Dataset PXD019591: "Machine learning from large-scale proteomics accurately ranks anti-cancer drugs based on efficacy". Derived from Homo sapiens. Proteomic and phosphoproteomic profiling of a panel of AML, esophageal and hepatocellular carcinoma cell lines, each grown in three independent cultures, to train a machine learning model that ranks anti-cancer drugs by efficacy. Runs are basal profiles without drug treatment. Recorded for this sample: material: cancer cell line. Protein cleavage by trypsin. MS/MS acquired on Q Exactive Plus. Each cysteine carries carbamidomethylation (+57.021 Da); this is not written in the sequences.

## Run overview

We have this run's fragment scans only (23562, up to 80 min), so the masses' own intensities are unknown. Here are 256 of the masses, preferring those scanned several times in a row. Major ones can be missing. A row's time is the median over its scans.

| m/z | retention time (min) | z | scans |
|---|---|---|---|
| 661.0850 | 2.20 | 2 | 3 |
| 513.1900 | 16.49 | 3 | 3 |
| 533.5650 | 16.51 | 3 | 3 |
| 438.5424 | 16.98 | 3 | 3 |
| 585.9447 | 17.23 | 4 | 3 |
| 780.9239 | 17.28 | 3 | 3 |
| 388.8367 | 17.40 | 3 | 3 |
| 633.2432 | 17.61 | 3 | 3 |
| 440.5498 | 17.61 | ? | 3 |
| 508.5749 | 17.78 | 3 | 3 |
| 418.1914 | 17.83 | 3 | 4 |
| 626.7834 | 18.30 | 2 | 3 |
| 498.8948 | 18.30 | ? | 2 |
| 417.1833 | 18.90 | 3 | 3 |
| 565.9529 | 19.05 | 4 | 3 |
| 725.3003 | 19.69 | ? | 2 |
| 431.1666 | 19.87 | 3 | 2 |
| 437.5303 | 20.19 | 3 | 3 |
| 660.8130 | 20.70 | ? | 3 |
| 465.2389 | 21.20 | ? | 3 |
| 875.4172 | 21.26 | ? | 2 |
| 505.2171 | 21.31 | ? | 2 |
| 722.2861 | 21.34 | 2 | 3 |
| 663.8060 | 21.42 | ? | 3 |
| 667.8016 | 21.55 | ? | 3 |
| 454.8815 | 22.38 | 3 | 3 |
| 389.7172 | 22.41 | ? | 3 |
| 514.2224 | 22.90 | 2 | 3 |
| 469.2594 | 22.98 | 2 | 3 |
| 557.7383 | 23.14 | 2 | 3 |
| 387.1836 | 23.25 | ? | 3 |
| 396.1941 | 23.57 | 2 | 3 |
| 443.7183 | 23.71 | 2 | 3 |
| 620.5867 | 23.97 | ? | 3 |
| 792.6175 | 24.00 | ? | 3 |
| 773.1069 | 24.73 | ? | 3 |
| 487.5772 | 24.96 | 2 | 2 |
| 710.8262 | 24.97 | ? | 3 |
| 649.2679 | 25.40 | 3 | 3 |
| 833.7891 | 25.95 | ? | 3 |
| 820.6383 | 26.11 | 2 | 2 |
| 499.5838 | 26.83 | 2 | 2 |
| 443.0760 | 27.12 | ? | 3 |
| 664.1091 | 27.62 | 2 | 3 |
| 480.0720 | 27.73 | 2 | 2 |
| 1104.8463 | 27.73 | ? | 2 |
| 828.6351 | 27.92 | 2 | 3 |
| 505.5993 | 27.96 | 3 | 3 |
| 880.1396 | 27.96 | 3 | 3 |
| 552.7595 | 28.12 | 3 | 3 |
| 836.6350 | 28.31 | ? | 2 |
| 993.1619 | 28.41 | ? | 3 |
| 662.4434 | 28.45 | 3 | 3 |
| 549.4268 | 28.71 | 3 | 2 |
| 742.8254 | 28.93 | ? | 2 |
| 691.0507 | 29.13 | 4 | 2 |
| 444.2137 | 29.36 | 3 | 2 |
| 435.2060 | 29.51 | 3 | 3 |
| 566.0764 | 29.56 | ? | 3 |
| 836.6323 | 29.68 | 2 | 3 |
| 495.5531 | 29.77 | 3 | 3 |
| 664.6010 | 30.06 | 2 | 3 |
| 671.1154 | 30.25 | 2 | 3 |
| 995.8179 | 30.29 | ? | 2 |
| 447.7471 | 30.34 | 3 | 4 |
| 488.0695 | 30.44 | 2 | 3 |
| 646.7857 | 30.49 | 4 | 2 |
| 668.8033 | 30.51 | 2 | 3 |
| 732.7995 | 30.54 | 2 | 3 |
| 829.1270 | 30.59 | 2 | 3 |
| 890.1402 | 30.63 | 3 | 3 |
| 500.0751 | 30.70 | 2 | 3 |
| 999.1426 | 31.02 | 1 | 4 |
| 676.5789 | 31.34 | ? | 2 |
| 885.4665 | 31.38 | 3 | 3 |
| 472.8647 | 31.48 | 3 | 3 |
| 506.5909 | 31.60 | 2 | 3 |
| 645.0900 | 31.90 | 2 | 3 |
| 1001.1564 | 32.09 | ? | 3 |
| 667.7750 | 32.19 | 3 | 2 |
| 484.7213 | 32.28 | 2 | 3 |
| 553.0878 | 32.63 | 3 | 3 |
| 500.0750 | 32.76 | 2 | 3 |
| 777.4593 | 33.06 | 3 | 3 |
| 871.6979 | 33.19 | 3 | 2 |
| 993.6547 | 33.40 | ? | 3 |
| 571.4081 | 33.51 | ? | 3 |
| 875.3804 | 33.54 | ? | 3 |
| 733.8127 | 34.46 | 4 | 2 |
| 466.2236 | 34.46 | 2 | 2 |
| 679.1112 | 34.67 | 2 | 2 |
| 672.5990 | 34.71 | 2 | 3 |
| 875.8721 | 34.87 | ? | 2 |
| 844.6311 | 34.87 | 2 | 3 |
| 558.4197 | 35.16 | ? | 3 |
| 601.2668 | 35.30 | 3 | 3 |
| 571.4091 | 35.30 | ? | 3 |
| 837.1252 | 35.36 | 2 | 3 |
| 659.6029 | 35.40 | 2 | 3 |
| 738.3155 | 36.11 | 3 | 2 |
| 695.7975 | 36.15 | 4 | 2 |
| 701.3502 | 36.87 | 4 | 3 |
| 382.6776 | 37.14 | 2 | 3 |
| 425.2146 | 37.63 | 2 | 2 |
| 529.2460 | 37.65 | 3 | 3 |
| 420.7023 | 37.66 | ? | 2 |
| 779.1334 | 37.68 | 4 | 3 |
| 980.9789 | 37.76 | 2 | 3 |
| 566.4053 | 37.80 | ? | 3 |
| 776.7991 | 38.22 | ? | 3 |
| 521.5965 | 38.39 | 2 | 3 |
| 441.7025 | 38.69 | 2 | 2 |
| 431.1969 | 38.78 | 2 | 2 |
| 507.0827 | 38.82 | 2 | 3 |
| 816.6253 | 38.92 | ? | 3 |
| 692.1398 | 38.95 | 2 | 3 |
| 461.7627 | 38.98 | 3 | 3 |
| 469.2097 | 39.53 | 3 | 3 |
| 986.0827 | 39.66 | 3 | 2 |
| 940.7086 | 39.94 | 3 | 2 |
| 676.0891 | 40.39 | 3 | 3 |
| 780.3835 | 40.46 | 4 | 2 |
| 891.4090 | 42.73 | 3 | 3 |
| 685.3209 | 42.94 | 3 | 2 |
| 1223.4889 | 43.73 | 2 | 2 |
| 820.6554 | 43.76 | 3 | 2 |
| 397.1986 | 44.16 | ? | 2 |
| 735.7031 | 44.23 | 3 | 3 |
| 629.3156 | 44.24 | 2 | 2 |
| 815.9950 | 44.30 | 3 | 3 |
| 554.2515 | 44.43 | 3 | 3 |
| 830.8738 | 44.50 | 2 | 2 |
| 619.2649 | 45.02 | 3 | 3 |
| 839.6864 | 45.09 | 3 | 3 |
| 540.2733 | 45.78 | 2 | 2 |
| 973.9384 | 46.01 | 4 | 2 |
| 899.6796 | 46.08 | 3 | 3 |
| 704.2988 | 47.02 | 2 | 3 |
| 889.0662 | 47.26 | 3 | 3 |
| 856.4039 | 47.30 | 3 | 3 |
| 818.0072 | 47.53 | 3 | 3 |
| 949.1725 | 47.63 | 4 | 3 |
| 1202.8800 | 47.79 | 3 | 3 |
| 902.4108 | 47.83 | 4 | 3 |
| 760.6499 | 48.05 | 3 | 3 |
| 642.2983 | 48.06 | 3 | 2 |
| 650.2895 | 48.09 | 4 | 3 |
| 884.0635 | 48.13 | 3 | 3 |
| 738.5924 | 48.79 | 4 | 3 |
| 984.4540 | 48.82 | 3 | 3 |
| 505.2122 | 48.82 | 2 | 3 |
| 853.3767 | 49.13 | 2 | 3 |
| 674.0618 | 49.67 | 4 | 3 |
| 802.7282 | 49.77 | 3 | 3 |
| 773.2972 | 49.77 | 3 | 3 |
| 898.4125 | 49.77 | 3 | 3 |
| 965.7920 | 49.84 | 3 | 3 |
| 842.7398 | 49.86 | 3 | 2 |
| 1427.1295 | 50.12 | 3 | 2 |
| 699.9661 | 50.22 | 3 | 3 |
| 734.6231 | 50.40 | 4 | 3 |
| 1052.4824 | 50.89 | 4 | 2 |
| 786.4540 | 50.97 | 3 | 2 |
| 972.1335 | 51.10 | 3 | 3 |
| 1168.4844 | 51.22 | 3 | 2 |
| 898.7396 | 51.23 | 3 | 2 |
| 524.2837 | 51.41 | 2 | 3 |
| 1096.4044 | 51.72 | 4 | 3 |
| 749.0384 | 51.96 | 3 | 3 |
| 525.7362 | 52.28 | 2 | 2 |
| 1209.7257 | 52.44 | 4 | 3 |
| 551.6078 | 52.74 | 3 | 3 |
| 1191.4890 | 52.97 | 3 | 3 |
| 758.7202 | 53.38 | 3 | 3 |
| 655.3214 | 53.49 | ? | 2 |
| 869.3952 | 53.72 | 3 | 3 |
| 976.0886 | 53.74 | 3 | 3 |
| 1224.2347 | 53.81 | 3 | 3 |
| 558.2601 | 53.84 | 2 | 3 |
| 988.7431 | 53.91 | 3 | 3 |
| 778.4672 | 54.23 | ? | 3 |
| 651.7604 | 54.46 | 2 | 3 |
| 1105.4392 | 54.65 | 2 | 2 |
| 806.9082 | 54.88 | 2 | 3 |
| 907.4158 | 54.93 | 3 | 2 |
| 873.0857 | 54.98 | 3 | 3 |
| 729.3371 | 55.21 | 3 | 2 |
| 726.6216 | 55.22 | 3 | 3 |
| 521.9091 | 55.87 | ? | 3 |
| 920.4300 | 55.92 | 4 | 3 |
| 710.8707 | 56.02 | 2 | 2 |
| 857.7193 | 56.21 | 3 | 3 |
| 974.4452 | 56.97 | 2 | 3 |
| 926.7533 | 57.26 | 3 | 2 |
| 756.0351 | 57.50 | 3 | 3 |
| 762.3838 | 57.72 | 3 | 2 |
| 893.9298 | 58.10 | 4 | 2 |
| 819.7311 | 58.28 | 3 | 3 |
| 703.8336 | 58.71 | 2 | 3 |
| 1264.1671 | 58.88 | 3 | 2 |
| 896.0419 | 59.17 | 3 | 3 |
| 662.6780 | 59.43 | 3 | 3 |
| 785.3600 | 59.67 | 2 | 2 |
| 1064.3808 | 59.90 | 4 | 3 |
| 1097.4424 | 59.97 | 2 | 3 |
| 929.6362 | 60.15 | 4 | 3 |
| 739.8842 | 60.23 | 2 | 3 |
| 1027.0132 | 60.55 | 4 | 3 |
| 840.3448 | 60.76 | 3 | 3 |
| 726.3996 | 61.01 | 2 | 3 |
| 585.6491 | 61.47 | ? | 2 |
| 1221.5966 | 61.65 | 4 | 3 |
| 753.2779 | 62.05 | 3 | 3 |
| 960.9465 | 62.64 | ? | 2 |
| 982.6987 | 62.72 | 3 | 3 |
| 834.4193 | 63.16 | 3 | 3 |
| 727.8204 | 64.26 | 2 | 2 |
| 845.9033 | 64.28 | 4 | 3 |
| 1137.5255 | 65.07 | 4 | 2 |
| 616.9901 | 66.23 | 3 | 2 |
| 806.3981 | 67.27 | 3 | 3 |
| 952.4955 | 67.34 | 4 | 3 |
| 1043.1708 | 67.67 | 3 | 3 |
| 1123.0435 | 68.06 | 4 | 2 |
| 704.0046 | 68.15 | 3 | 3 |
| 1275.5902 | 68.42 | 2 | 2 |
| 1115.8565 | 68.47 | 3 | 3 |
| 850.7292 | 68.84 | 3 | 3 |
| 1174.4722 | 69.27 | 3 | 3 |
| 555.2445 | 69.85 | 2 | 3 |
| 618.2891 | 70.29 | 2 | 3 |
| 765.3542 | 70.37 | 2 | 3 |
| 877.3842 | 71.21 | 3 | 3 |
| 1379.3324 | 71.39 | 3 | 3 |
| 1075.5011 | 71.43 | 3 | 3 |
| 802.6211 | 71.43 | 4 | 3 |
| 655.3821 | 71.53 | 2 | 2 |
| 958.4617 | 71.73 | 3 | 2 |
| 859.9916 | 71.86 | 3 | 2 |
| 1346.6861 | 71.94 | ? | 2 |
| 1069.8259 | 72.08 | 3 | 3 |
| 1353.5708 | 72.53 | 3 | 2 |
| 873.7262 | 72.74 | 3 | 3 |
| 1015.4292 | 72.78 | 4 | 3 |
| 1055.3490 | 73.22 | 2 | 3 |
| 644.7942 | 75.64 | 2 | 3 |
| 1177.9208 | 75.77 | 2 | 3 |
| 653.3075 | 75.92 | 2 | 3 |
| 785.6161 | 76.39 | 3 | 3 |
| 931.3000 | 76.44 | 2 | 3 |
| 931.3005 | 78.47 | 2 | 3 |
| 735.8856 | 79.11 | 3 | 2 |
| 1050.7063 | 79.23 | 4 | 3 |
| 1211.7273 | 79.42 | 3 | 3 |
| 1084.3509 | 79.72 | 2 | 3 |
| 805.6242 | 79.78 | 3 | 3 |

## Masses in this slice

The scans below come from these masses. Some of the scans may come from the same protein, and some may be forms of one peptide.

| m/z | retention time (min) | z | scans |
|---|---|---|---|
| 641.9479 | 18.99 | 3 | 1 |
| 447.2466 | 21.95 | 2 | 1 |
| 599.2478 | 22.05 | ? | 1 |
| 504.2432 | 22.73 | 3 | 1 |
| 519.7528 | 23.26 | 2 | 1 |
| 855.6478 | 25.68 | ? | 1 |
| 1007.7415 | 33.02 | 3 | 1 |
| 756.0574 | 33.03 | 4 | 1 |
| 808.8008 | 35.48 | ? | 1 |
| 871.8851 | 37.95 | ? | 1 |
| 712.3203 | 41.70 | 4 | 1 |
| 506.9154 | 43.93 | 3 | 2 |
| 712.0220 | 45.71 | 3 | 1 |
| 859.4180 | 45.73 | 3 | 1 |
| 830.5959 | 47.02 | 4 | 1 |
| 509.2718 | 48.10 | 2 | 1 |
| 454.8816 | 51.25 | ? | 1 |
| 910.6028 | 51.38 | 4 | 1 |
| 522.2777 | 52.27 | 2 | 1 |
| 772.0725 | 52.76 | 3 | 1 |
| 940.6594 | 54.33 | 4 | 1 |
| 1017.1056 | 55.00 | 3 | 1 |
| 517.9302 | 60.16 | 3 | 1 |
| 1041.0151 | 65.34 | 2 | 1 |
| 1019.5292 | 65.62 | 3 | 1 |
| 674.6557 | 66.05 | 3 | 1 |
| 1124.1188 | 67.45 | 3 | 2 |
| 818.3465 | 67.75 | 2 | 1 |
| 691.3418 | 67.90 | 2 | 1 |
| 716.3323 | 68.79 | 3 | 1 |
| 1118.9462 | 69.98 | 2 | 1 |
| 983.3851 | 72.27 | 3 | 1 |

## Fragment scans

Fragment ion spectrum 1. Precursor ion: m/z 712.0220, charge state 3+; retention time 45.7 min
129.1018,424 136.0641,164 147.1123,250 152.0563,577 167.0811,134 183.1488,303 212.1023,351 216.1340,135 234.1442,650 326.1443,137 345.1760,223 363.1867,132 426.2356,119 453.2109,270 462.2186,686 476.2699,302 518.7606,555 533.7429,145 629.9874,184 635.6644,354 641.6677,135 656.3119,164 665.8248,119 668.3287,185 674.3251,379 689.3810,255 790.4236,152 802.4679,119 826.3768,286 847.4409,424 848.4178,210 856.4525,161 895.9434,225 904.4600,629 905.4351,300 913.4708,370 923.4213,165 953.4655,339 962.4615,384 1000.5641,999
Call: LPNNSSRPST[Phospho]PTINVLESK - 0.80 / LPNNSSRPS[Phospho]TPTINVLESK - 0.10
The fragments leave the site open.
What each peak is under the best match: 129.1018 y1-H2O, 147.1123 y1, 183.1488 a2, 212.1023 internal PN, 216.1340 y2-H2O, 234.1442 y2, 326.1443 internal PNN, 345.1760 y3-H2O, 363.1867 y3, 426.2356 internal PTIN, 476.2699 y4, 518.7606 b10-H3PO4^2+, 656.3119 internal PNNSSR, 674.3251 y12-H2O^2+, 689.3810 y6, 802.4679 y7, 848.4178 y15^2+, 856.4525 y16-H3PO4^2+, 905.4351 y16^2+, 913.4708 y17-H3PO4^2+, 962.4615 y17^2+, 1000.5641 y9

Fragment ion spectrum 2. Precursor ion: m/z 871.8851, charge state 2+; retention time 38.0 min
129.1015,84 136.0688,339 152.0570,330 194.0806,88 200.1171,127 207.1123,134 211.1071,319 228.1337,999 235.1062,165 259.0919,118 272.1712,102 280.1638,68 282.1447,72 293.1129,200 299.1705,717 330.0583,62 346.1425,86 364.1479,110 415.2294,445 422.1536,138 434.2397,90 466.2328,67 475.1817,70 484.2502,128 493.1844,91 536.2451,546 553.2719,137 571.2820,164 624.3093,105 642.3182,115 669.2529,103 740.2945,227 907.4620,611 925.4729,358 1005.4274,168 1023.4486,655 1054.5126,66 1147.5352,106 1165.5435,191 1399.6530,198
Call: VQAYEEPSVASS[Phospho]PNGK - 0.95
What each peak is: 129.1015 y1-H2O, 207.1123 internal AY-CO, 211.1071 b2-NH3, 228.1337 b2, 235.1062 internal AY, 259.0919 internal EE, 282.1447 b3-NH3, 293.1129 internal YE, 299.1705 b3, 364.1479 internal AYE, 415.2294 y4, 422.1536 internal YEE, 484.2502 y5-H3PO4, 571.2820 y6-H3PO4, 642.3182 y7-H3PO4, 669.2529 y6, 740.2945 y7, 925.4729 y10-H3PO4, 1023.4486 y10, 1054.5126 y11-H3PO4

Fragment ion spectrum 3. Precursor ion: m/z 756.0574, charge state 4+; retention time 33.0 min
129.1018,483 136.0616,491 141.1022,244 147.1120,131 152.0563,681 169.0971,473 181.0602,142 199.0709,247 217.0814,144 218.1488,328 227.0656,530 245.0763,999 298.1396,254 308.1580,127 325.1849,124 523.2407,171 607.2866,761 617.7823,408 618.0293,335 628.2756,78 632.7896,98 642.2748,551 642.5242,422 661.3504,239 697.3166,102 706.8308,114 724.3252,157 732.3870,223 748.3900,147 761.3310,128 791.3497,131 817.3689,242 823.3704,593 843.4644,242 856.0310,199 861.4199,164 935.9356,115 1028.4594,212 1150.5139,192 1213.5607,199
Call: EDLPAENGETKTEES[Phospho]PAS[Phospho]DEAGEKEAK - 0.70 / EDLPAENGET[Phospho]KTEESPAS[Phospho]DEAGEKEAK - 0.10 / EDLPAENGETKT[Phospho]EESPAS[Phospho]DEAGEKEAK - 0.10
The fragments leave the site open.
What each peak is under the best match: 129.1018 y1-H2O, 147.1120 y1, 217.0814 a2, 218.1488 y2, 227.0656 b2-H2O, 245.0763 b2, 298.1396 internal PAE, 523.2407 y10-H3PO4^2+, 607.2866 y12-H3PO4^2+, 661.3504 y6, 732.3870 y7, 861.4199 y8, 1213.5607 y12-H3PO4

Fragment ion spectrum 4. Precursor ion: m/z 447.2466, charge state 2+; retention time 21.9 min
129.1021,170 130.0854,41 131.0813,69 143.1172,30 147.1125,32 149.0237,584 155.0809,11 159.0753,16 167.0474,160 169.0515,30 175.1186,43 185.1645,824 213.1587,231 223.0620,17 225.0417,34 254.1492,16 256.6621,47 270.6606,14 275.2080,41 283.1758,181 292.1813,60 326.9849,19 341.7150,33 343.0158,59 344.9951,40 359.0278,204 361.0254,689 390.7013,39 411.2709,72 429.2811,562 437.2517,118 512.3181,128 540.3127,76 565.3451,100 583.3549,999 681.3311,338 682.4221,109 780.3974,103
Call: LVAT[Phospho]PGKK - 0.99
What each peak is: 129.1021 y1-H2O, 130.0854 y1-NH3, 147.1125 y1, 155.0809 internal PG, 185.1645 a2, 213.1587 b2, 256.6621 y5-H3PO4^2+, 275.2080 y2, 283.1758 internal PGK, 292.1813 y6-H3PO4^2+, 341.7150 y7-H3PO4^2+, 390.7013 y7^2+, 411.2709 y4-H2O, 429.2811 y4, 512.3181 y5-H3PO4, 583.3549 y6-H3PO4, 681.3311 y6, 682.4221 y7-H3PO4, 780.3974 y7

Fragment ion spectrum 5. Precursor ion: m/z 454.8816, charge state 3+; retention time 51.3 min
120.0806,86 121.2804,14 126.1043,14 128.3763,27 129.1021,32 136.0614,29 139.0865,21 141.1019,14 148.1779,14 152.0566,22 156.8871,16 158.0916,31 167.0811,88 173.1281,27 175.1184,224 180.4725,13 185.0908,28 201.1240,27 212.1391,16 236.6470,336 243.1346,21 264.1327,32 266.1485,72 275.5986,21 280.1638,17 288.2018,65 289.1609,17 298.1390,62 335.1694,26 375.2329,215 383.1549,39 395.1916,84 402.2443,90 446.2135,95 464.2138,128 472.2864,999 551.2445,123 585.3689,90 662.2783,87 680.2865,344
Call: SES[Phospho]PPAELPSLR - 0.85 / S[Phospho]ESPPAELPSLR - 0.10
The fragments leave the site open.
What each peak is under the best match: 158.0916 y1-NH3, 167.0811 internal PS-H2O, 173.1281 internal SL-CO, 175.1184 y1, 185.0908 internal PS, 201.1240 internal SL, 236.6470 y4^2+, 243.1346 internal EL, 266.1485 internal PPA, 288.2018 y2, 298.1390 internal PAE, 375.2329 y3, 383.1549 b4-H3PO4, 395.1916 internal PPAE, 472.2864 y4, 551.2445 b6-H3PO4, 585.3689 y5, 680.2865 b7-H3PO4

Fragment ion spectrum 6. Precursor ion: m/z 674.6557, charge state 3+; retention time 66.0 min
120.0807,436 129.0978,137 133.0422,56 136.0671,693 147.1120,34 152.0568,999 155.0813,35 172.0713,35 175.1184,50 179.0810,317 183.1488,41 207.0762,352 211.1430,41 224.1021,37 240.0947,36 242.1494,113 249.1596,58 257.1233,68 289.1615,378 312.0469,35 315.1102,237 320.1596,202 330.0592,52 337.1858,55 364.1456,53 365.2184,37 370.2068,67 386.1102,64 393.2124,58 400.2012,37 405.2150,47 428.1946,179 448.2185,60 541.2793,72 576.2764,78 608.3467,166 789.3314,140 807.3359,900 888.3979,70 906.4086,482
Call: [Carbamyl]-YLQQPGCLLVGTNMDNR - 0.90
What each peak is: 133.0422 C(cam) immonium, 155.0813 internal PG, 175.1184 y1, 179.0810 a1, 207.0762 b1, 242.1494 internal LQ, 257.1233 internal QQ, 289.1615 y2, 315.1102 internal PGC, 320.1596 b2, 370.2068 internal LQQ, 428.1946 internal PGCL, 448.2185 b3, 541.2793 internal PGCLL, 576.2764 b4, 789.3314 y7-H2O, 807.3359 y7, 888.3979 y8-H2O, 906.4086 y8

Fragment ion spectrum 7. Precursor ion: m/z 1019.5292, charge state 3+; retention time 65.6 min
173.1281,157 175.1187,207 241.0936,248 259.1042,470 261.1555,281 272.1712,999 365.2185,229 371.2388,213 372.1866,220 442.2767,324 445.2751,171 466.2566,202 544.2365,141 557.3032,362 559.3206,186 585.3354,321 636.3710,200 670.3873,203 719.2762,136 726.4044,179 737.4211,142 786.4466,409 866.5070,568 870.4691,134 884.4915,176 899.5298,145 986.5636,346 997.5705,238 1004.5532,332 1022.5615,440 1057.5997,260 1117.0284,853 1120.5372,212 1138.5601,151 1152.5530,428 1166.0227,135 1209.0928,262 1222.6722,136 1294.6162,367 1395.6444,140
Call: none found

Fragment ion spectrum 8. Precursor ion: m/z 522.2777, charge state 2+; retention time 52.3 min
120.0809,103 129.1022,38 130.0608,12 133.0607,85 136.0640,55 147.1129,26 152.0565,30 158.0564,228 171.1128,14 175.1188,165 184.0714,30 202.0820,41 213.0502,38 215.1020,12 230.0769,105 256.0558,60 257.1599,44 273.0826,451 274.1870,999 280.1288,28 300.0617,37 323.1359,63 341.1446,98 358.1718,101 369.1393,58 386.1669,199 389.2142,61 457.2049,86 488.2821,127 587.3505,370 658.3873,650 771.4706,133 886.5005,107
Call: [Carbamyl]-NDLAVVDVR - 0.85
What each peak is: 130.0608 a1, 158.0564 b1, 171.1128 internal AV, 175.1188 y1, 215.1020 internal VD, 256.0558 b2-NH3, 257.1599 y2-NH3, 273.0826 b2, 274.1870 y2, 358.1718 a3, 369.1393 b3-NH3, 386.1669 b3, 389.2142 y3, 457.2049 b4, 488.2821 y4, 587.3505 y5, 658.3873 y6, 771.4706 y7, 886.5005 y8

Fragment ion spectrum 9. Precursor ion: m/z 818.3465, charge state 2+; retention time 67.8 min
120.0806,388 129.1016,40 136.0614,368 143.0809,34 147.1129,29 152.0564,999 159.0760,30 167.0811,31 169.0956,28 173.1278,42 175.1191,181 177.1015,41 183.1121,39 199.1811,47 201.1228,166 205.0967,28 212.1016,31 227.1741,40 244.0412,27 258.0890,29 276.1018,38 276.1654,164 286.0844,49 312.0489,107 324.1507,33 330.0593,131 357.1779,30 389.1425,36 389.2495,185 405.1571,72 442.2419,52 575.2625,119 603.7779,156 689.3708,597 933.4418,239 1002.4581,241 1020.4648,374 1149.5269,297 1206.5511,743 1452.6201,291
Call: LSMGFS[Phospho]DEGGWLTR - 0.99
What each peak is: 120.0806 F immonium, 173.1278 a2, 175.1191 y1, 177.1015 internal GF-CO, 183.1121 b2-H2O, 201.1228 b2, 205.0967 internal GF, 258.0890 internal SMG-H2O, 276.1018 internal SMG, 276.1654 y2, 389.2495 y3, 575.2625 y10-H3PO4^2+, 603.7779 y11-H3PO4^2+, 689.3708 y6, 933.4418 y8, 1002.4581 y9-H3PO4, 1149.5269 y10-H3PO4, 1206.5511 y11-H3PO4

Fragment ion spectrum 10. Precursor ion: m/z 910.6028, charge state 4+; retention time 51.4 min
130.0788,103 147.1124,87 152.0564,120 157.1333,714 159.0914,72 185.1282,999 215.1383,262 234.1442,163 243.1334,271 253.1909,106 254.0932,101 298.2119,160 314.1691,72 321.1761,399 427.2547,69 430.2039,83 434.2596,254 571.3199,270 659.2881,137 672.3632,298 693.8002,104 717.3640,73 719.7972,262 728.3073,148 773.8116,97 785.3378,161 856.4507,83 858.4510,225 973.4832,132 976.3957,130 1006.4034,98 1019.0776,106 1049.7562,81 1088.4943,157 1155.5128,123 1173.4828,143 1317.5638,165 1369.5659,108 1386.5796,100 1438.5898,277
Call: IALESEGRPEEQMES[Phospho]DNCS[Phospho]GGDDDWTHLSSK - 0.90 / IALES[Phospho]EGRPEEQMESDNCS[Phospho]GGDDDWTHLSSK - 0.10
The fragments leave the site open.
What each peak is under the best match: 147.1124 y1, 157.1333 a2, 159.0914 W immonium, 185.1282 b2, 215.1383 internal LE-CO, 234.1442 y2, 243.1334 internal LE, 298.2119 b3, 314.1691 internal ALE, 321.1761 y3, 427.2547 b4, 430.2039 internal SEGR, 434.2596 y4, 571.3199 y5, 659.2881 y12^2+, 672.3632 y6, 693.8002 y13-H3PO4^2+, 773.8116 y14-H3PO4^2+, 856.4507 b8, 858.4510 y7, 1088.4943 y9, 1317.5638 y12, 1386.5796 y13-H3PO4

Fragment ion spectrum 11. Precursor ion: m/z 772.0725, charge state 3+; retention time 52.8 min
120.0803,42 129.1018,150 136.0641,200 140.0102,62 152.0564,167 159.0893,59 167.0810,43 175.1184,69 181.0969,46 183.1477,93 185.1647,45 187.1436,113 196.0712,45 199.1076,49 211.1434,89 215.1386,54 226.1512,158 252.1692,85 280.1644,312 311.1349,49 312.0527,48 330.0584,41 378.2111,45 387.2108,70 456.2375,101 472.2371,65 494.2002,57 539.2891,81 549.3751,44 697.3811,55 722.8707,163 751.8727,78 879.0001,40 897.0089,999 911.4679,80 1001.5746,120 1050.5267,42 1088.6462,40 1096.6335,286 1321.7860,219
Call: GSS[Phospho]PLPTATTPKPLIPTEASIR - 0.75 / GS[Phospho]SPLPTATTPKPLIPTEASIR - 0.15
The fragments leave the site open.
What each peak is under the best match: 175.1184 y1, 311.1349 b4-H3PO4, 387.2108 y7^2+, 472.2371 internal PTATT, 549.3751 internal PKPLI, 897.0089 y17^2+, 1096.6335 y10, 1321.7860 y12

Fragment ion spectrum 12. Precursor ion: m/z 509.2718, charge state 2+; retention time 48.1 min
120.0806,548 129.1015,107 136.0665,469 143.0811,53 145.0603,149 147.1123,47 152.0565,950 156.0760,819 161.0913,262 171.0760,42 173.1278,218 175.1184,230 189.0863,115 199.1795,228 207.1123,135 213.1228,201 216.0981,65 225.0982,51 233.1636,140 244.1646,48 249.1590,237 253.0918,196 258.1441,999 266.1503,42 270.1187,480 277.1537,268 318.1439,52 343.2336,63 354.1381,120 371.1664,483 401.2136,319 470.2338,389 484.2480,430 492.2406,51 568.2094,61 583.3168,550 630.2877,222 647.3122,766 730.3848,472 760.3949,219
Call: SGLIYLTNH - 0.99
What each peak is: 145.0603 b2, 156.0760 y1, 216.0981 internal TN, 249.1590 internal IY-CO, 253.0918 y2-NH3, 258.1441 b3, 270.1187 y2, 277.1537 internal IY, 354.1381 y3-NH3, 371.1664 y3, 484.2480 y4, 492.2406 internal YLTN, 630.2877 y5-NH3, 647.3122 y5, 760.3949 y6

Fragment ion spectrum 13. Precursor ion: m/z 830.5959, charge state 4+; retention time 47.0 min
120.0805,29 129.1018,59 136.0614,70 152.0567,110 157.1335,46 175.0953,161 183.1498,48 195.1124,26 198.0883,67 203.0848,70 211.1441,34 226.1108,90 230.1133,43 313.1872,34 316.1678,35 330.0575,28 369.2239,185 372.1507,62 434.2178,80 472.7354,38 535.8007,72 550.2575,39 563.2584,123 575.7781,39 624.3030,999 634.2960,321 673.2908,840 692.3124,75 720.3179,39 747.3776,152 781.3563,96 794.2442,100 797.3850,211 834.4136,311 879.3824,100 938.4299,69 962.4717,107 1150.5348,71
Call: S[Phospho]SSQPSSCCSDPSKPGGNVEGATQSLAEQMR - 0.10 / SSS[Phospho]QPSSCCSDPSKPGGNVEGATQSLAEQMR - 0.10 / SS[Phospho]SQPSSCCSDPSKPGGNVEGATQSLAEQMR - 0.10 / SSSQPSSCCSDPS[Phospho]KPGGNVEGATQSLAEQMR - 0.10
The fragments leave the site open.
What each peak is under the best match: 230.1133 internal GAT, 313.1872 internal PSK, 372.1507 b4-H3PO4, 434.2178 y3, 472.7354 y8-H2O^2+, 563.2584 y4, 634.2960 y5, 747.3776 y6, 834.4136 y7, 962.4717 y8

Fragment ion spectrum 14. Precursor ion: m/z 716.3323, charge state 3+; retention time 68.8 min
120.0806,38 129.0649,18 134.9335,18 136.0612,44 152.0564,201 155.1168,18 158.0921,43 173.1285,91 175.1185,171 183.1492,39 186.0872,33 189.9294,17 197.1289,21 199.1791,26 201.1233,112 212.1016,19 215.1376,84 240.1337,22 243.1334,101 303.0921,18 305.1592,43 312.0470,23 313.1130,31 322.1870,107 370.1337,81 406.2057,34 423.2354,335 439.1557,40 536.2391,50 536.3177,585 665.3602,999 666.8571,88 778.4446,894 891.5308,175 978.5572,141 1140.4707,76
Call: LSGQNAMGS[Phospho]QDSLLEITFR - 0.90 / LS[Phospho]GQNAMGSQDSLLEITFR - 0.05
The fragments leave the site open.
What each peak is under the best match: 120.0806 F immonium, 158.0921 y1-NH3, 173.1285 a2, 175.1185 y1, 186.0872 internal GQ, 197.1289 internal IT-H2O, 201.1233 b2, 215.1376 internal IT, 240.1337 b3-H2O, 243.1334 internal LE, 305.1592 y2-NH3, 322.1870 y2, 406.2057 y3-NH3, 423.2354 y3, 536.3177 y4, 665.3602 y5, 778.4446 y6, 891.5308 y7, 978.5572 y8

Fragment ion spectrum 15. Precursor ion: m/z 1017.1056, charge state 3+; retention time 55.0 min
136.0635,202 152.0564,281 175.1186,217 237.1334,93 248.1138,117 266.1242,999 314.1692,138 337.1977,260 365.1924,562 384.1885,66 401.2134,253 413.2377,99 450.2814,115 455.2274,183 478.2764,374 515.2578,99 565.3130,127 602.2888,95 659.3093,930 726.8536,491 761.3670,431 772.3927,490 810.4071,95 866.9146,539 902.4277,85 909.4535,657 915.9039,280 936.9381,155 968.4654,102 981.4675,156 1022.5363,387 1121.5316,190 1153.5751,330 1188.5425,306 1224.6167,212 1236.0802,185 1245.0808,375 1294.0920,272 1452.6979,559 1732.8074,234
Call: AGHVLSSSAGNS[Phospho]APNS[Phospho]PMAMLHIGSNPER - 0.95
What each peak is: 175.1186 y1, 237.1334 internal HV, 248.1138 b3-H2O, 266.1242 b3, 337.1977 a4, 365.1924 b4, 384.1885 y3-NH3, 401.2134 y3, 450.2814 a5, 455.2274 y8^2+, 478.2764 b5, 515.2578 y4, 565.3130 b6, 602.2888 y5, 659.3093 y6, 726.8536 y13^2+, 761.3670 y14-H3PO4^2+, 772.3927 y7, 810.4071 b9, 866.9146 y16-H3PO4^2+, 902.4277 y17-H3PO4^2+, 909.4535 y8, 915.9039 y16^2+, 981.4675 b11, 1022.5363 y9, 1121.5316 b13-H3PO4, 1153.5751 y10, 1224.6167 y11, 1452.6979 y13, 1732.8074 y16-H3PO4

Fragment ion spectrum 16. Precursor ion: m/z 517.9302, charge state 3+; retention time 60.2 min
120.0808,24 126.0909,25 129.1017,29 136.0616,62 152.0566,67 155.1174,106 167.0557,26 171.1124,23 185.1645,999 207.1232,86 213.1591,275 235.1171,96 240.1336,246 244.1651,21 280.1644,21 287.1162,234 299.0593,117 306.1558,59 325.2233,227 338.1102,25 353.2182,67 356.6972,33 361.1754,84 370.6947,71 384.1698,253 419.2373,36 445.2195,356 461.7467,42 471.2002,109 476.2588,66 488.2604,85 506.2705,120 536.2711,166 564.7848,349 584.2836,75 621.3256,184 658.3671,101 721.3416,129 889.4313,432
Call: LVIGS[Phospho]LPAHLSPHM - 0.99
What each peak is: 171.1124 internal IG, 185.1645 a2, 207.1232 internal PH-CO, 213.1591 b2, 235.1171 internal PH, 287.1162 y2, 306.1558 internal PAH, 338.1102 internal IGS[Phospho], 361.1754 y6^2+, 384.1698 y3, 419.2373 internal LPAH, 445.2195 y8^2+, 471.2002 y4, 506.2705 internal PAHLS, 536.2711 y10-H3PO4^2+, 564.7848 y11-H3PO4^2+, 584.2836 y5, 621.3256 y12-H3PO4^2+, 721.3416 y6, 889.4313 y8

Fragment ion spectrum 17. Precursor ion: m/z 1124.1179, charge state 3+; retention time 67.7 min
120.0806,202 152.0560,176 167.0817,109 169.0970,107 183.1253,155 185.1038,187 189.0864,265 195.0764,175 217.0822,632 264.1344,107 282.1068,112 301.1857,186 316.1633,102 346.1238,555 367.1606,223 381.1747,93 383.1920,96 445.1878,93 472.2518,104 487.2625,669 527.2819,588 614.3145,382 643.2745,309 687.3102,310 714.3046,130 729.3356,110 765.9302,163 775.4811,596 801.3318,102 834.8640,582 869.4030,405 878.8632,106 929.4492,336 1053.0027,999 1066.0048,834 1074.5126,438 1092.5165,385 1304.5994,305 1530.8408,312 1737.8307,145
Call: ALS[Phospho]EEMADTLEEGSASPTS[Phospho]PDYSLDSPGPEK - 0.55 / ALSEEMADTLEEGSAS[Phospho]PTS[Phospho]PDYSLDSPGPEK - 0.15 / ALSEEMADT[Phospho]LEEGSASPTS[Phospho]PDYSLDSPGPEK - 0.05 / ALSEEMADTLEEGS[Phospho]ASPTS[Phospho]PDYSLDSPGPEK - 0.05
The fragments leave the site open.
What each peak is under the best match: 381.1747 internal PGPE, 383.1920 b4-H3PO4, 527.2819 y5, 614.3145 y6, 643.2745 b6-H3PO4, 687.3102 y13-H3PO4^2+, 714.3046 b7-H3PO4, 729.3356 y7, 878.8632 y16^2+, 929.4492 y9, 1074.5126 y10-H2O, 1092.5165 y10, 1304.5994 y12

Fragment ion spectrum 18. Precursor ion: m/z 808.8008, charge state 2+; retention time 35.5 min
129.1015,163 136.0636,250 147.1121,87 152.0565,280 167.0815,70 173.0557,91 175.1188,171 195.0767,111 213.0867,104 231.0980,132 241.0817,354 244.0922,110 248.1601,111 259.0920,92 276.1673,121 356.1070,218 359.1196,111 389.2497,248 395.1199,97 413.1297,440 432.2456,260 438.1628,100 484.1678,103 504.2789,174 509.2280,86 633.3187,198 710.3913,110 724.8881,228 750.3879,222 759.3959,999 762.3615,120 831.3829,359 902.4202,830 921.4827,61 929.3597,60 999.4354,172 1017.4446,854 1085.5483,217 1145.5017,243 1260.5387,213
Call: EEDGADAS[Phospho]EEDLTR - 0.99
What each peak is: 173.0557 internal DG, 175.1188 y1, 231.0980 a2, 241.0817 b2-H2O, 244.0922 internal DGA, 259.0920 b2, 276.1673 y2, 356.1070 b3-H2O, 359.1196 internal DGAD, 389.2497 y3, 413.1297 b4-H2O, 484.1678 b5-H2O, 504.2789 y4, 509.2280 y9-H3PO4^2+, 633.3187 y5, 762.3615 y6, 831.3829 y7-H3PO4, 902.4202 y8-H3PO4, 929.3597 y7, 1017.4446 y9-H3PO4, 1145.5017 y11-H3PO4, 1260.5387 y12-H3PO4

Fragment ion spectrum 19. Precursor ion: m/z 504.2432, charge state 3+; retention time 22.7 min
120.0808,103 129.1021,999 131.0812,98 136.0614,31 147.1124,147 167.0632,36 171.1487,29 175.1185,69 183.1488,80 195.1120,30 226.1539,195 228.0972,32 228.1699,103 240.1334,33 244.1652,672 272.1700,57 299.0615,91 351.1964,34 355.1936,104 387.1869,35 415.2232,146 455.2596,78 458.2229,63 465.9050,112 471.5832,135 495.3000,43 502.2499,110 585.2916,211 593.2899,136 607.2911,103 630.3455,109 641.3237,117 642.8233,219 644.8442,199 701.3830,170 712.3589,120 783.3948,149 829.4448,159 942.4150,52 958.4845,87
Call: KVS[Phospho]SAEGAAKEEPK - 0.65 / KVSS[Phospho]AEGAAKEEPK - 0.35
The fragments leave the site open.
What each peak is under the best match: 129.1021 y1-H2O, 147.1124 y1, 226.1539 y2-H2O, 228.1699 b2, 244.1652 y2, 351.1964 y6^2+, 355.1936 y3-H2O, 387.1869 internal KEE, 415.2232 y8^2+, 455.2596 b5-H3PO4, 458.2229 internal AKEE, 471.5832 p-H3PO4^3+, 502.2499 y4, 585.2916 b12-H3PO4^2+, 593.2899 y12-H3PO4^2+, 630.3455 y5, 641.3237 b7-H3PO4, 642.8233 y13-H3PO4^2+, 701.3830 y6, 712.3589 b8-H3PO4, 783.3948 b9-H3PO4, 829.4448 y8, 958.4845 y9

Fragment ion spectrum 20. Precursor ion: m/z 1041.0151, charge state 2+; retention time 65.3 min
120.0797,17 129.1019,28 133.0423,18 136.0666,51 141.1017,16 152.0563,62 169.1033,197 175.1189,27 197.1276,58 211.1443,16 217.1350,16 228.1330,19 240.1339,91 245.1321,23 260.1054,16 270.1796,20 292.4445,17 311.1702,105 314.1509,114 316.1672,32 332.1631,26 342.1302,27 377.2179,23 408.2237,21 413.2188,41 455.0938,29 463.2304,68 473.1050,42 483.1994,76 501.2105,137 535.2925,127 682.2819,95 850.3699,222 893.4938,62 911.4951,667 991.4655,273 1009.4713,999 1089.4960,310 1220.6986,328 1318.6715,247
Call: MLSVCTAPLVPPLS[Phospho]PQYK - 0.90
What each peak is: 129.1019 y1-H2O, 133.0423 C(cam) immonium, 197.1276 internal VP, 211.1443 internal PL, 217.1350 a2, 245.1321 b2, 260.1054 internal VC, 314.1509 b3-H2O, 332.1631 b3, 413.2188 b4-H2O, 535.2925 y4, 911.4951 y8-H3PO4, 991.4655 y8-H2O, 1009.4713 y8, 1220.6986 y11-H3PO4, 1318.6715 y11

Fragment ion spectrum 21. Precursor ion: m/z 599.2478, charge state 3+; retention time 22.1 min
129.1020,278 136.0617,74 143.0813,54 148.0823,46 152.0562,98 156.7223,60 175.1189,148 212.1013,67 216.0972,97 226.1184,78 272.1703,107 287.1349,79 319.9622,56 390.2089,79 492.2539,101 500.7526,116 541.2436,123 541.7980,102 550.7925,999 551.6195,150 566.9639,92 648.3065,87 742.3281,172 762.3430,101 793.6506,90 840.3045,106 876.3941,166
Call: QSAGPNS[Phospho]PTGGGGGGGSGGTR - 0.85
What each peak is: 175.1189 y1, 216.0972 b2, 226.1184 internal AGP, 287.1349 b3, 390.2089 y4, 648.3065 y8, 762.3430 y10, 876.3941 y12

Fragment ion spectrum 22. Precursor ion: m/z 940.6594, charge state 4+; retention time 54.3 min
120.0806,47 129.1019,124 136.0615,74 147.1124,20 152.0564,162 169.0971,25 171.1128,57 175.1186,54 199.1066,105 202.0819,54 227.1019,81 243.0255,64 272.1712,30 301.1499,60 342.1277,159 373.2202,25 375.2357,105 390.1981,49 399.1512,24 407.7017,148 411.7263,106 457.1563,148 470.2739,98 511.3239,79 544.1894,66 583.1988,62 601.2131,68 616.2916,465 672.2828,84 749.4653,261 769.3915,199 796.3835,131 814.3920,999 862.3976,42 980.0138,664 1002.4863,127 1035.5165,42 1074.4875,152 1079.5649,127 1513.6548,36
Call: SKPSS[Phospho]PVVS[Phospho]EKEFNLDDNIPEDDSGVPTPEDAGK - 0.15 / SKPSS[Phospho]PVVSEKEFNLDDNIPEDDS[Phospho]GVPTPEDAGK - 0.10 / S[Phospho]KPSS[Phospho]PVVSEKEFNLDDNIPEDDSGVPTPEDAGK - 0.05 / S[Phospho]KPSSPVVS[Phospho]EKEFNLDDNIPEDDSGVPTPEDAGK - 0.05
The fragments leave the site open.
What each peak is under the best match: 120.0806 F immonium, 129.1019 y1-H2O, 147.1124 y1, 199.1066 b2-NH3, 342.1277 internal PED, 390.1981 y4, 407.7017 y8^2+, 457.1563 internal PEDD, 544.1894 internal PEDDS, 616.2916 y6, 796.3835 y8-H2O, 814.3920 y8, 862.3976 b8, 1513.6548 y15

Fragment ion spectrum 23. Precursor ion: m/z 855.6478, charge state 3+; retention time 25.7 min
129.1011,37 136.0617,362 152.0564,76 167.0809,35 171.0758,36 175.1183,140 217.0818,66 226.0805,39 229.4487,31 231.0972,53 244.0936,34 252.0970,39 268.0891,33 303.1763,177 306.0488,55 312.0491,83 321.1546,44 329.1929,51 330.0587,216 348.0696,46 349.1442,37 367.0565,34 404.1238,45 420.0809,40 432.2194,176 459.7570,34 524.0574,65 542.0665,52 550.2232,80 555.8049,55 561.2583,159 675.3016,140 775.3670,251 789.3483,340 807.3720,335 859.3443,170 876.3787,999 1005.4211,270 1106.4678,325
Call: EAS[Phospho]PSNSCQDSTDTESNNEEQR - 0.45 / EASPS[Phospho]NSCQDSTDTESNNEEQR - 0.15 / EASPSNSCQDS[Phospho]TDTESNNEEQR - 0.10 / EASPSNS[Phospho]CQDSTDTESNNEEQR - 0.10
The fragments leave the site open.
What each peak is under the best match: 175.1183 y1, 217.0818 internal TD, 231.0972 internal TE, 244.0936 internal QD, 303.1763 y2, 404.1238 internal CQD, 432.2194 y3, 561.2583 y4, 675.3016 y5, 789.3483 y6, 859.3443 y7-NH3, 876.3787 y7, 1005.4211 y8, 1106.4678 y9

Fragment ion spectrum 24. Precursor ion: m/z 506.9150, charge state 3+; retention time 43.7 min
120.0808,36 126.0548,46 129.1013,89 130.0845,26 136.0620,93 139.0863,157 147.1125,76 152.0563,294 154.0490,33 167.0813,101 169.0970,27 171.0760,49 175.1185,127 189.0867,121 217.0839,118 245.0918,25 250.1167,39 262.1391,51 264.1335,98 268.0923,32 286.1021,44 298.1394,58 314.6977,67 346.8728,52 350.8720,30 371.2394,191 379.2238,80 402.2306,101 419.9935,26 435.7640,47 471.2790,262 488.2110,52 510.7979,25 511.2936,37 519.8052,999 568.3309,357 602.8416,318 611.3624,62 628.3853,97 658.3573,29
Relative to scan 5, the neutral mass is about 156.10 Da heavier. The peaks in common include scan 5's y1. Shifted by that mass, divided by the ion's charge: that scan's y4 to 628.3853 (y5 here), y4^2+ to 314.6977 (y5^2+ here).
Call: SES[Phospho]PPAELPSLRR - 0.99
What each peak is: 169.0970 internal PA, 175.1185 y1, 189.0867 a2, 217.0839 b2, 286.1021 b3-H3PO4, 298.1394 internal PAE, 314.6977 y5^2+, 371.2394 y6^2+, 379.2238 y10^3+, 435.7640 y7^2+, 471.2790 y8^2+, 510.7979 y9-H2O^2+, 511.2936 y9-NH3^2+, 519.8052 y9^2+, 568.3309 y10^2+, 602.8416 y11-H3PO4^2+, 611.3624 y5-NH3, 628.3853 y5

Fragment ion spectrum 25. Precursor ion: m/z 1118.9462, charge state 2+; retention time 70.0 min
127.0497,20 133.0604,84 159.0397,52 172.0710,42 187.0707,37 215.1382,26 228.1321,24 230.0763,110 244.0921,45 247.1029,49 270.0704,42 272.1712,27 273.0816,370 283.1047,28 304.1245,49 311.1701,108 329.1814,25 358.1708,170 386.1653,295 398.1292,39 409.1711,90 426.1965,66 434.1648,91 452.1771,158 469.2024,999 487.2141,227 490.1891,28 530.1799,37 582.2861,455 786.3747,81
Call: [Carbamyl]-DNLTLWTSDQQDDDGGEGNN - 0.40
What each peak is: 133.0604 y1, 159.0397 b1, 172.0710 internal GN, 187.0707 internal GE, 215.1382 internal LT, 228.1321 internal NL, 230.0763 y2-NH3, 244.0921 internal DQ, 247.1029 y2, 273.0816 b2, 304.1245 y3, 311.1701 internal NLT-H2O, 329.1814 internal NLT, 358.1708 a3, 386.1653 b3, 469.2024 b4-H2O, 487.2141 b4, 490.1891 y5, 530.1799 y6-NH3, 582.2861 b5-H2O, 786.3747 b6

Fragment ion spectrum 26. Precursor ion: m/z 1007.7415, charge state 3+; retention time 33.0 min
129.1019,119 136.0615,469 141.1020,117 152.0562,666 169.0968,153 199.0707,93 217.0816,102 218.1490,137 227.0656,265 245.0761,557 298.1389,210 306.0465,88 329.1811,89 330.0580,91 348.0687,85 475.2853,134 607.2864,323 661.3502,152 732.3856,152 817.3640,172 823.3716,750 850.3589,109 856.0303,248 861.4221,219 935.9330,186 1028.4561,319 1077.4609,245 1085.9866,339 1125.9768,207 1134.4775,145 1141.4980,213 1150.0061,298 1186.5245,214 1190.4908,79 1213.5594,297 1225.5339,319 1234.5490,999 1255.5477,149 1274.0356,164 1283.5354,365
Call: EDLPAENGETKTEES[Phospho]PAS[Phospho]DEAGEKEAK - 0.75 / EDLPAENGETKT[Phospho]EESPAS[Phospho]DEAGEKEAK - 0.05 / EDLPAENGET[Phospho]KTEESPAS[Phospho]DEAGEKEAK - 0.05
The fragments leave the site open.
What each peak is under the best match: 129.1019 y1-H2O, 217.0816 a2, 218.1490 y2, 227.0656 b2-H2O, 245.0761 b2, 298.1389 internal PAE, 329.1811 y3-H2O, 475.2853 y4, 607.2864 y12-H3PO4^2+, 661.3502 y6, 732.3856 y7, 861.4221 y8, 1213.5594 y12-H3PO4, 1283.5354 y24-H3PO4^2+

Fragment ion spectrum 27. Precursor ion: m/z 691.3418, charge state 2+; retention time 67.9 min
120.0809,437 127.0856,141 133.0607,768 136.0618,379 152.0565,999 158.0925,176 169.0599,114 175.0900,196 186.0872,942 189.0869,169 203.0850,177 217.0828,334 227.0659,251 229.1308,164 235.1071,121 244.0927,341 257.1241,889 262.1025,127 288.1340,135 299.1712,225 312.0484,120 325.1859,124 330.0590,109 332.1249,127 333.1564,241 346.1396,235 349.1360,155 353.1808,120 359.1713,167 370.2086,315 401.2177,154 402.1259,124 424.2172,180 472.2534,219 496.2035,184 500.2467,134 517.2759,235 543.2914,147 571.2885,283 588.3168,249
Call: NAALFALGQFSEN - 0.99
What each peak is: 120.0809 F immonium, 133.0607 y1, 158.0925 a2, 169.0599 b2-NH3, 186.0872 b2, 189.0869 internal SE-CO, 217.0828 internal SE, 229.1308 a3, 235.1071 internal FS, 244.0927 y2-H2O, 257.1241 b3, 262.1025 y2, 299.1712 internal LGQ, 333.1564 internal GQF, 349.1360 y3, 353.1808 b4-NH3, 370.2086 b4, 496.2035 y4, 500.2467 b5-NH3, 517.2759 b5, 571.2885 b6-NH3, 588.3168 b6

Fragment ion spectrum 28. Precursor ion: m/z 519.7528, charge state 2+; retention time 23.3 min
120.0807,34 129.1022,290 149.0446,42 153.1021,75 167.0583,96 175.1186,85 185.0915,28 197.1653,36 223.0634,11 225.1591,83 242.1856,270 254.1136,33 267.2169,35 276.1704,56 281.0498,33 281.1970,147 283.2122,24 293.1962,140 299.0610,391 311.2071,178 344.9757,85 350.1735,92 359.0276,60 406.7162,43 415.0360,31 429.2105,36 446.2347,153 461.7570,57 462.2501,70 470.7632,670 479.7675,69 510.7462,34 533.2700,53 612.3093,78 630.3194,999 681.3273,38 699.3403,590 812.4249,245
Call: KLS[Phospho]PSPSSR - 0.99
What each peak is: 175.1186 y1, 185.0915 internal PS, 225.1591 b2-NH3, 242.1856 b2, 311.2071 b3-H3PO4, 350.1735 y7-H3PO4^2+, 406.7162 y8-H3PO4^2+, 429.2105 y4-NH3, 446.2347 y4, 470.7632 p-H3PO4^2+, 510.7462 p-H2O^2+, 533.2700 y5, 612.3093 y6-H2O, 630.3194 y6, 699.3403 y7-H3PO4, 812.4249 y8-H3PO4

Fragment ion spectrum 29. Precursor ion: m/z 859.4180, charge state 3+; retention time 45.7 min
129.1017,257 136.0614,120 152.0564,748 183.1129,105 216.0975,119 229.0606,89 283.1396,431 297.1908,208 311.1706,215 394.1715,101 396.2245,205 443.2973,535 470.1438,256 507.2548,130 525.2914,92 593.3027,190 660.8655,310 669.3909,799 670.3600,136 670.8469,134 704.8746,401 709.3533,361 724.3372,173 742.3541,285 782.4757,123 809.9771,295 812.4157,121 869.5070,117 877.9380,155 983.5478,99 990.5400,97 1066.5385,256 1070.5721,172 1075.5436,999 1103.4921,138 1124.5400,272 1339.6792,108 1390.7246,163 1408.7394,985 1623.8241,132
Call: LSQPGQLMSQPS[Phospho]TASNSLPEPAKK - 0.55 / LSQPGQLMSQPST[Phospho]ASNSLPEPAKK - 0.25 / LSQPGQLMSQPSTAS[Phospho]NSLPEPAKK - 0.05
The fragments leave the site open.
What each peak is under the best match: 129.1017 y1-H2O, 183.1129 b2-H2O, 216.0975 internal SQ, 283.1396 internal QPG, 297.1908 internal PAK, 311.1706 b3-H2O, 396.2245 internal PGQL, 443.2973 y4, 593.3027 b6-H2O, 669.3909 y6, 704.8746 y14-H3PO4^2+, 782.4757 y7, 812.4157 y16-H3PO4^2+, 869.5070 y8, 877.9380 y17-H3PO4^2+, 983.5478 y9, 1070.5721 y10, 1075.5436 y21-H3PO4^2+, 1124.5400 y21^2+, 1408.7394 y14-H3PO4, 1623.8241 y16-H3PO4

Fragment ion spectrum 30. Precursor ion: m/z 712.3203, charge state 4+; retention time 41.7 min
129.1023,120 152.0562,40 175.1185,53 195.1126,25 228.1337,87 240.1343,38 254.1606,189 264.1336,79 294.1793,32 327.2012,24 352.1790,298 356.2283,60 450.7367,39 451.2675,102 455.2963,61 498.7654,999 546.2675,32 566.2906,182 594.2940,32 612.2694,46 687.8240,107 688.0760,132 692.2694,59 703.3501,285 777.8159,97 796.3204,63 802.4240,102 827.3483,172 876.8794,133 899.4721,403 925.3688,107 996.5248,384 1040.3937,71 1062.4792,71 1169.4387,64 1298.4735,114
Call: RPNEDS[Phospho]DEDEEKGAVVPPVHDIYR - 0.99
What each peak is: 175.1185 y1, 195.1126 internal PP, 228.1337 internal GAV, 254.1606 b2, 294.1793 internal VPP, 327.2012 internal GAVV, 352.1790 y5^2+, 356.2283 internal KGAV, 451.2675 y3, 498.7654 y8^2+, 546.2675 internal PPVHD, 566.2906 y4, 612.2694 b5, 687.8240 p-H3PO4^4+, 688.0760 p-H3PO4^4+ M+1, 703.3501 y5, 777.8159 b14-H3PO4^2+, 796.3204 b7-H3PO4, 802.4240 y6, 827.3483 b15-H3PO4^2+, 876.8794 b16-H3PO4^2+, 899.4721 y7, 925.3688 b8-H3PO4, 996.5248 y8, 1040.3937 b9-H3PO4, 1169.4387 b10-H3PO4, 1298.4735 b11-H3PO4

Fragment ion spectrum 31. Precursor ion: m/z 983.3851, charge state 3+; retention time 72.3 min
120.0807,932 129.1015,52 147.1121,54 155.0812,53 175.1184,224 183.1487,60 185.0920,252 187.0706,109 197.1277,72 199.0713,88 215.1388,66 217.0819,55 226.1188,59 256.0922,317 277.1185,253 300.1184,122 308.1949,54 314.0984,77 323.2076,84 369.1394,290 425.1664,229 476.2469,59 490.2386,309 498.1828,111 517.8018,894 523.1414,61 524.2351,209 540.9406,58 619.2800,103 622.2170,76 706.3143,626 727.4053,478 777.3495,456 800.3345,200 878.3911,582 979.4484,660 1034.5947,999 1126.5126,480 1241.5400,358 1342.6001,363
Call: [Acetyl]-AADS[Phospho]EPES[Phospho]EVFEITDFTTASEWER - 0.98
What each peak is: 120.0807 F immonium, 175.1184 y1, 185.0920 b2, 187.0706 internal AD, 197.1277 internal IT-H2O, 199.0713 internal TD-H2O, 215.1388 internal IT, 217.0819 internal TD, 277.1185 internal FE, 300.1184 b3, 369.1394 b4-H3PO4, 490.2386 y3, 498.1828 b5-H3PO4, 523.1414 internal S[Phospho]EPE, 619.2800 y4, 706.3143 y5, 777.3495 y6, 878.3911 y7, 979.4484 y8, 1126.5126 y9, 1241.5400 y10, 1342.6001 y11

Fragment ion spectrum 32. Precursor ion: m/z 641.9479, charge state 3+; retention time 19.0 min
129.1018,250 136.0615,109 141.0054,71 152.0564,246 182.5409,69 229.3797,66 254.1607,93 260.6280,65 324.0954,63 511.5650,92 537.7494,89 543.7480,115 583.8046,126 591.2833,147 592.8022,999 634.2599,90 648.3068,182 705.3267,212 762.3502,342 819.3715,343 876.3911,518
Compared with scan 21, the neutral mass is about 128.10 Da heavier. Shared peaks include that scan's y8, y10 and y12.
Call: KQSAGPNS[Phospho]PTGGGGGGGSGGTR - 0.70 / KQS[Phospho]AGPNSPTGGGGGGGSGGTR - 0.20
The fragments leave the site open.
What each peak is under the best match: 537.7494 y14^2+, 591.2833 y7, 648.3068 y8, 705.3267 y9, 762.3502 y10, 819.3715 y11, 876.3911 y12

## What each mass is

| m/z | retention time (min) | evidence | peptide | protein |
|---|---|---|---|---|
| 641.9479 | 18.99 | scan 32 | KQSAGPNS[Phospho]PTGGGGGGGSGGTR (site uncertain) | ZSWIM8 |
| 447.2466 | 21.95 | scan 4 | LVAT[Phospho]PGKK | NCL |
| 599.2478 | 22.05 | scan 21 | QSAGPNS[Phospho]PTGGGGGGGSGGTR | ZSWIM8 |
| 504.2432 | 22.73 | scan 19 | KVS[Phospho]SAEGAAKEEPK (site uncertain) | HMGN1 |
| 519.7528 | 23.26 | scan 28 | KLS[Phospho]PSPSSR | LMNB1 (or a close relative) |
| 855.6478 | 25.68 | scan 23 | EAS[Phospho]PSNSCQDSTDTESNNEEQR (site uncertain) | IKZF1 |
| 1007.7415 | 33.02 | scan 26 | EDLPAENGETKTEES[Phospho]PAS[Phospho]DEAGEKEAK (site uncertain) | HMGN1 |
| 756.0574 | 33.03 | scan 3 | EDLPAENGETKTEES[Phospho]PAS[Phospho]DEAGEKEAK (site uncertain) | HMGN1 |
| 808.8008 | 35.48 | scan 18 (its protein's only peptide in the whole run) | EEDGADAS[Phospho]EEDLTR | ERICH1 (rests on one peptide) |
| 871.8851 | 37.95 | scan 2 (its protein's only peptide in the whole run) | VQAYEEPSVASS[Phospho]PNGK | POP1 (rests on one peptide) |
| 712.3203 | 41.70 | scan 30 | RPNEDS[Phospho]DEDEEKGAVVPPVHDIYR | CSTF3 |
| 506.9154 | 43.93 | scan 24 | SES[Phospho]PPAELPSLRR | TRIP12 |
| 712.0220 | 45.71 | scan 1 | LPNNSSRPST[Phospho]PTINVLESK (site uncertain) | EZH2 |
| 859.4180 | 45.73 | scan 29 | LSQPGQLMSQPS[Phospho]TASNSLPEPAKK (site uncertain) | IKBKB |
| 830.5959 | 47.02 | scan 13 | S[Phospho]SSQPSSCCSDPSKPGGNVEGATQSLAEQMR (only a guess) | SQSTM1, if the peptide is right |
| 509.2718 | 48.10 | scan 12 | SGLIYLTNH | IKZF1 |
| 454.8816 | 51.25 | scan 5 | SES[Phospho]PPAELPSLR (site uncertain) | TRIP12 |
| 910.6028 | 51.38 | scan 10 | IALESEGRPEEQMES[Phospho]DNCS[Phospho]GGDDDWTHLSSK (site uncertain) | SQSTM1 |
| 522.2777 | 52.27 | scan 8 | [Carbamyl]-NDLAVVDVR | NCL |
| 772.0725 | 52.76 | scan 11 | GSS[Phospho]PLPTATTPKPLIPTEASIR (site uncertain) | MSTO1 |
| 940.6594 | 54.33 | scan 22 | SKPSS[Phospho]PVVS[Phospho]EKEFNLDDNIPEDDSGVPTPEDAGK (only a guess) | SASH3, if the peptide is right |
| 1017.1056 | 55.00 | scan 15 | AGHVLSSSAGNS[Phospho]APNS[Phospho]PMAMLHIGSNPER | TFEB |
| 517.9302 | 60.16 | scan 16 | LVIGS[Phospho]LPAHLSPHM | ZNRF2 |
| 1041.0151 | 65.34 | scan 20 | MLSVCTAPLVPPLS[Phospho]PQYK | C16orf86 |
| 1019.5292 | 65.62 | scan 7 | unlabelled | - |
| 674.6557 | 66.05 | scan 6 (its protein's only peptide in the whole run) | [Carbamyl]-YLQQPGCLLVGTNMDNR | PGP (rests on one peptide) |
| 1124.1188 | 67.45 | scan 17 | ALS[Phospho]EEMADTLEEGSASPTS[Phospho]PDYSLDSPGPEK (uncertain) | SASH3, if the peptide is right |
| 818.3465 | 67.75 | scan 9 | LSMGFS[Phospho]DEGGWLTR | SQSTM1 |
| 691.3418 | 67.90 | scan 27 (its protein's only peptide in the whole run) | NAALFALGQFSEN | IPO4 (rests on one peptide) |
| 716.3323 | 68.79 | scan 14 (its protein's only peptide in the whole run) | LSGQNAMGS[Phospho]QDSLLEITFR (site uncertain) | NOS1AP (rests on one peptide) |
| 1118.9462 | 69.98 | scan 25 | [Carbamyl]-DNLTLWTSDQQDDDGGEGNN (only a guess) | YWHAG, if the peptide is right |
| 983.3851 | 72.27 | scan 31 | [Acetyl]-AADS[Phospho]EPES[Phospho]EVFEITDFTTASEWER | RAB3GAP1 |

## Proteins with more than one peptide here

- Scans 3, 19 and 26: 2 peptides of Non-histone chromosomal protein HMG-14 (HMGN1, P05114). These scans cover residues 5-18 and 72-98 of its 100 residues.
- Scans 4 and 8: 2 peptides of Nucleolin (NCL, P19338). These scans cover residues 118-125 and 334-342 of its 710 residues.
- Scans 5 and 24: 2 peptides of E3 ubiquitin-protein ligase TRIP12 (TRIP12, Q14669). These scans cover residues 310-322 of its 1992 residues.
- Scans 9 and 10: 2 peptides of Sequestosome-1 (SQSTM1, Q13501). These scans cover residues 314-344 and 402-415 of its 440 residues. Scan 13 may belong here too.
- Scans 12 and 23: 2 peptides of DNA-binding protein Ikaros (IKZF1, Q13422). These scans cover residues 387-417 of its 519 residues.
- Scans 21 and 32: 2 peptides of Zinc finger SWIM domain-containing protein 8 (ZSWIM8, A7E2V4). These scans cover residues 46-67 of its 1837 residues.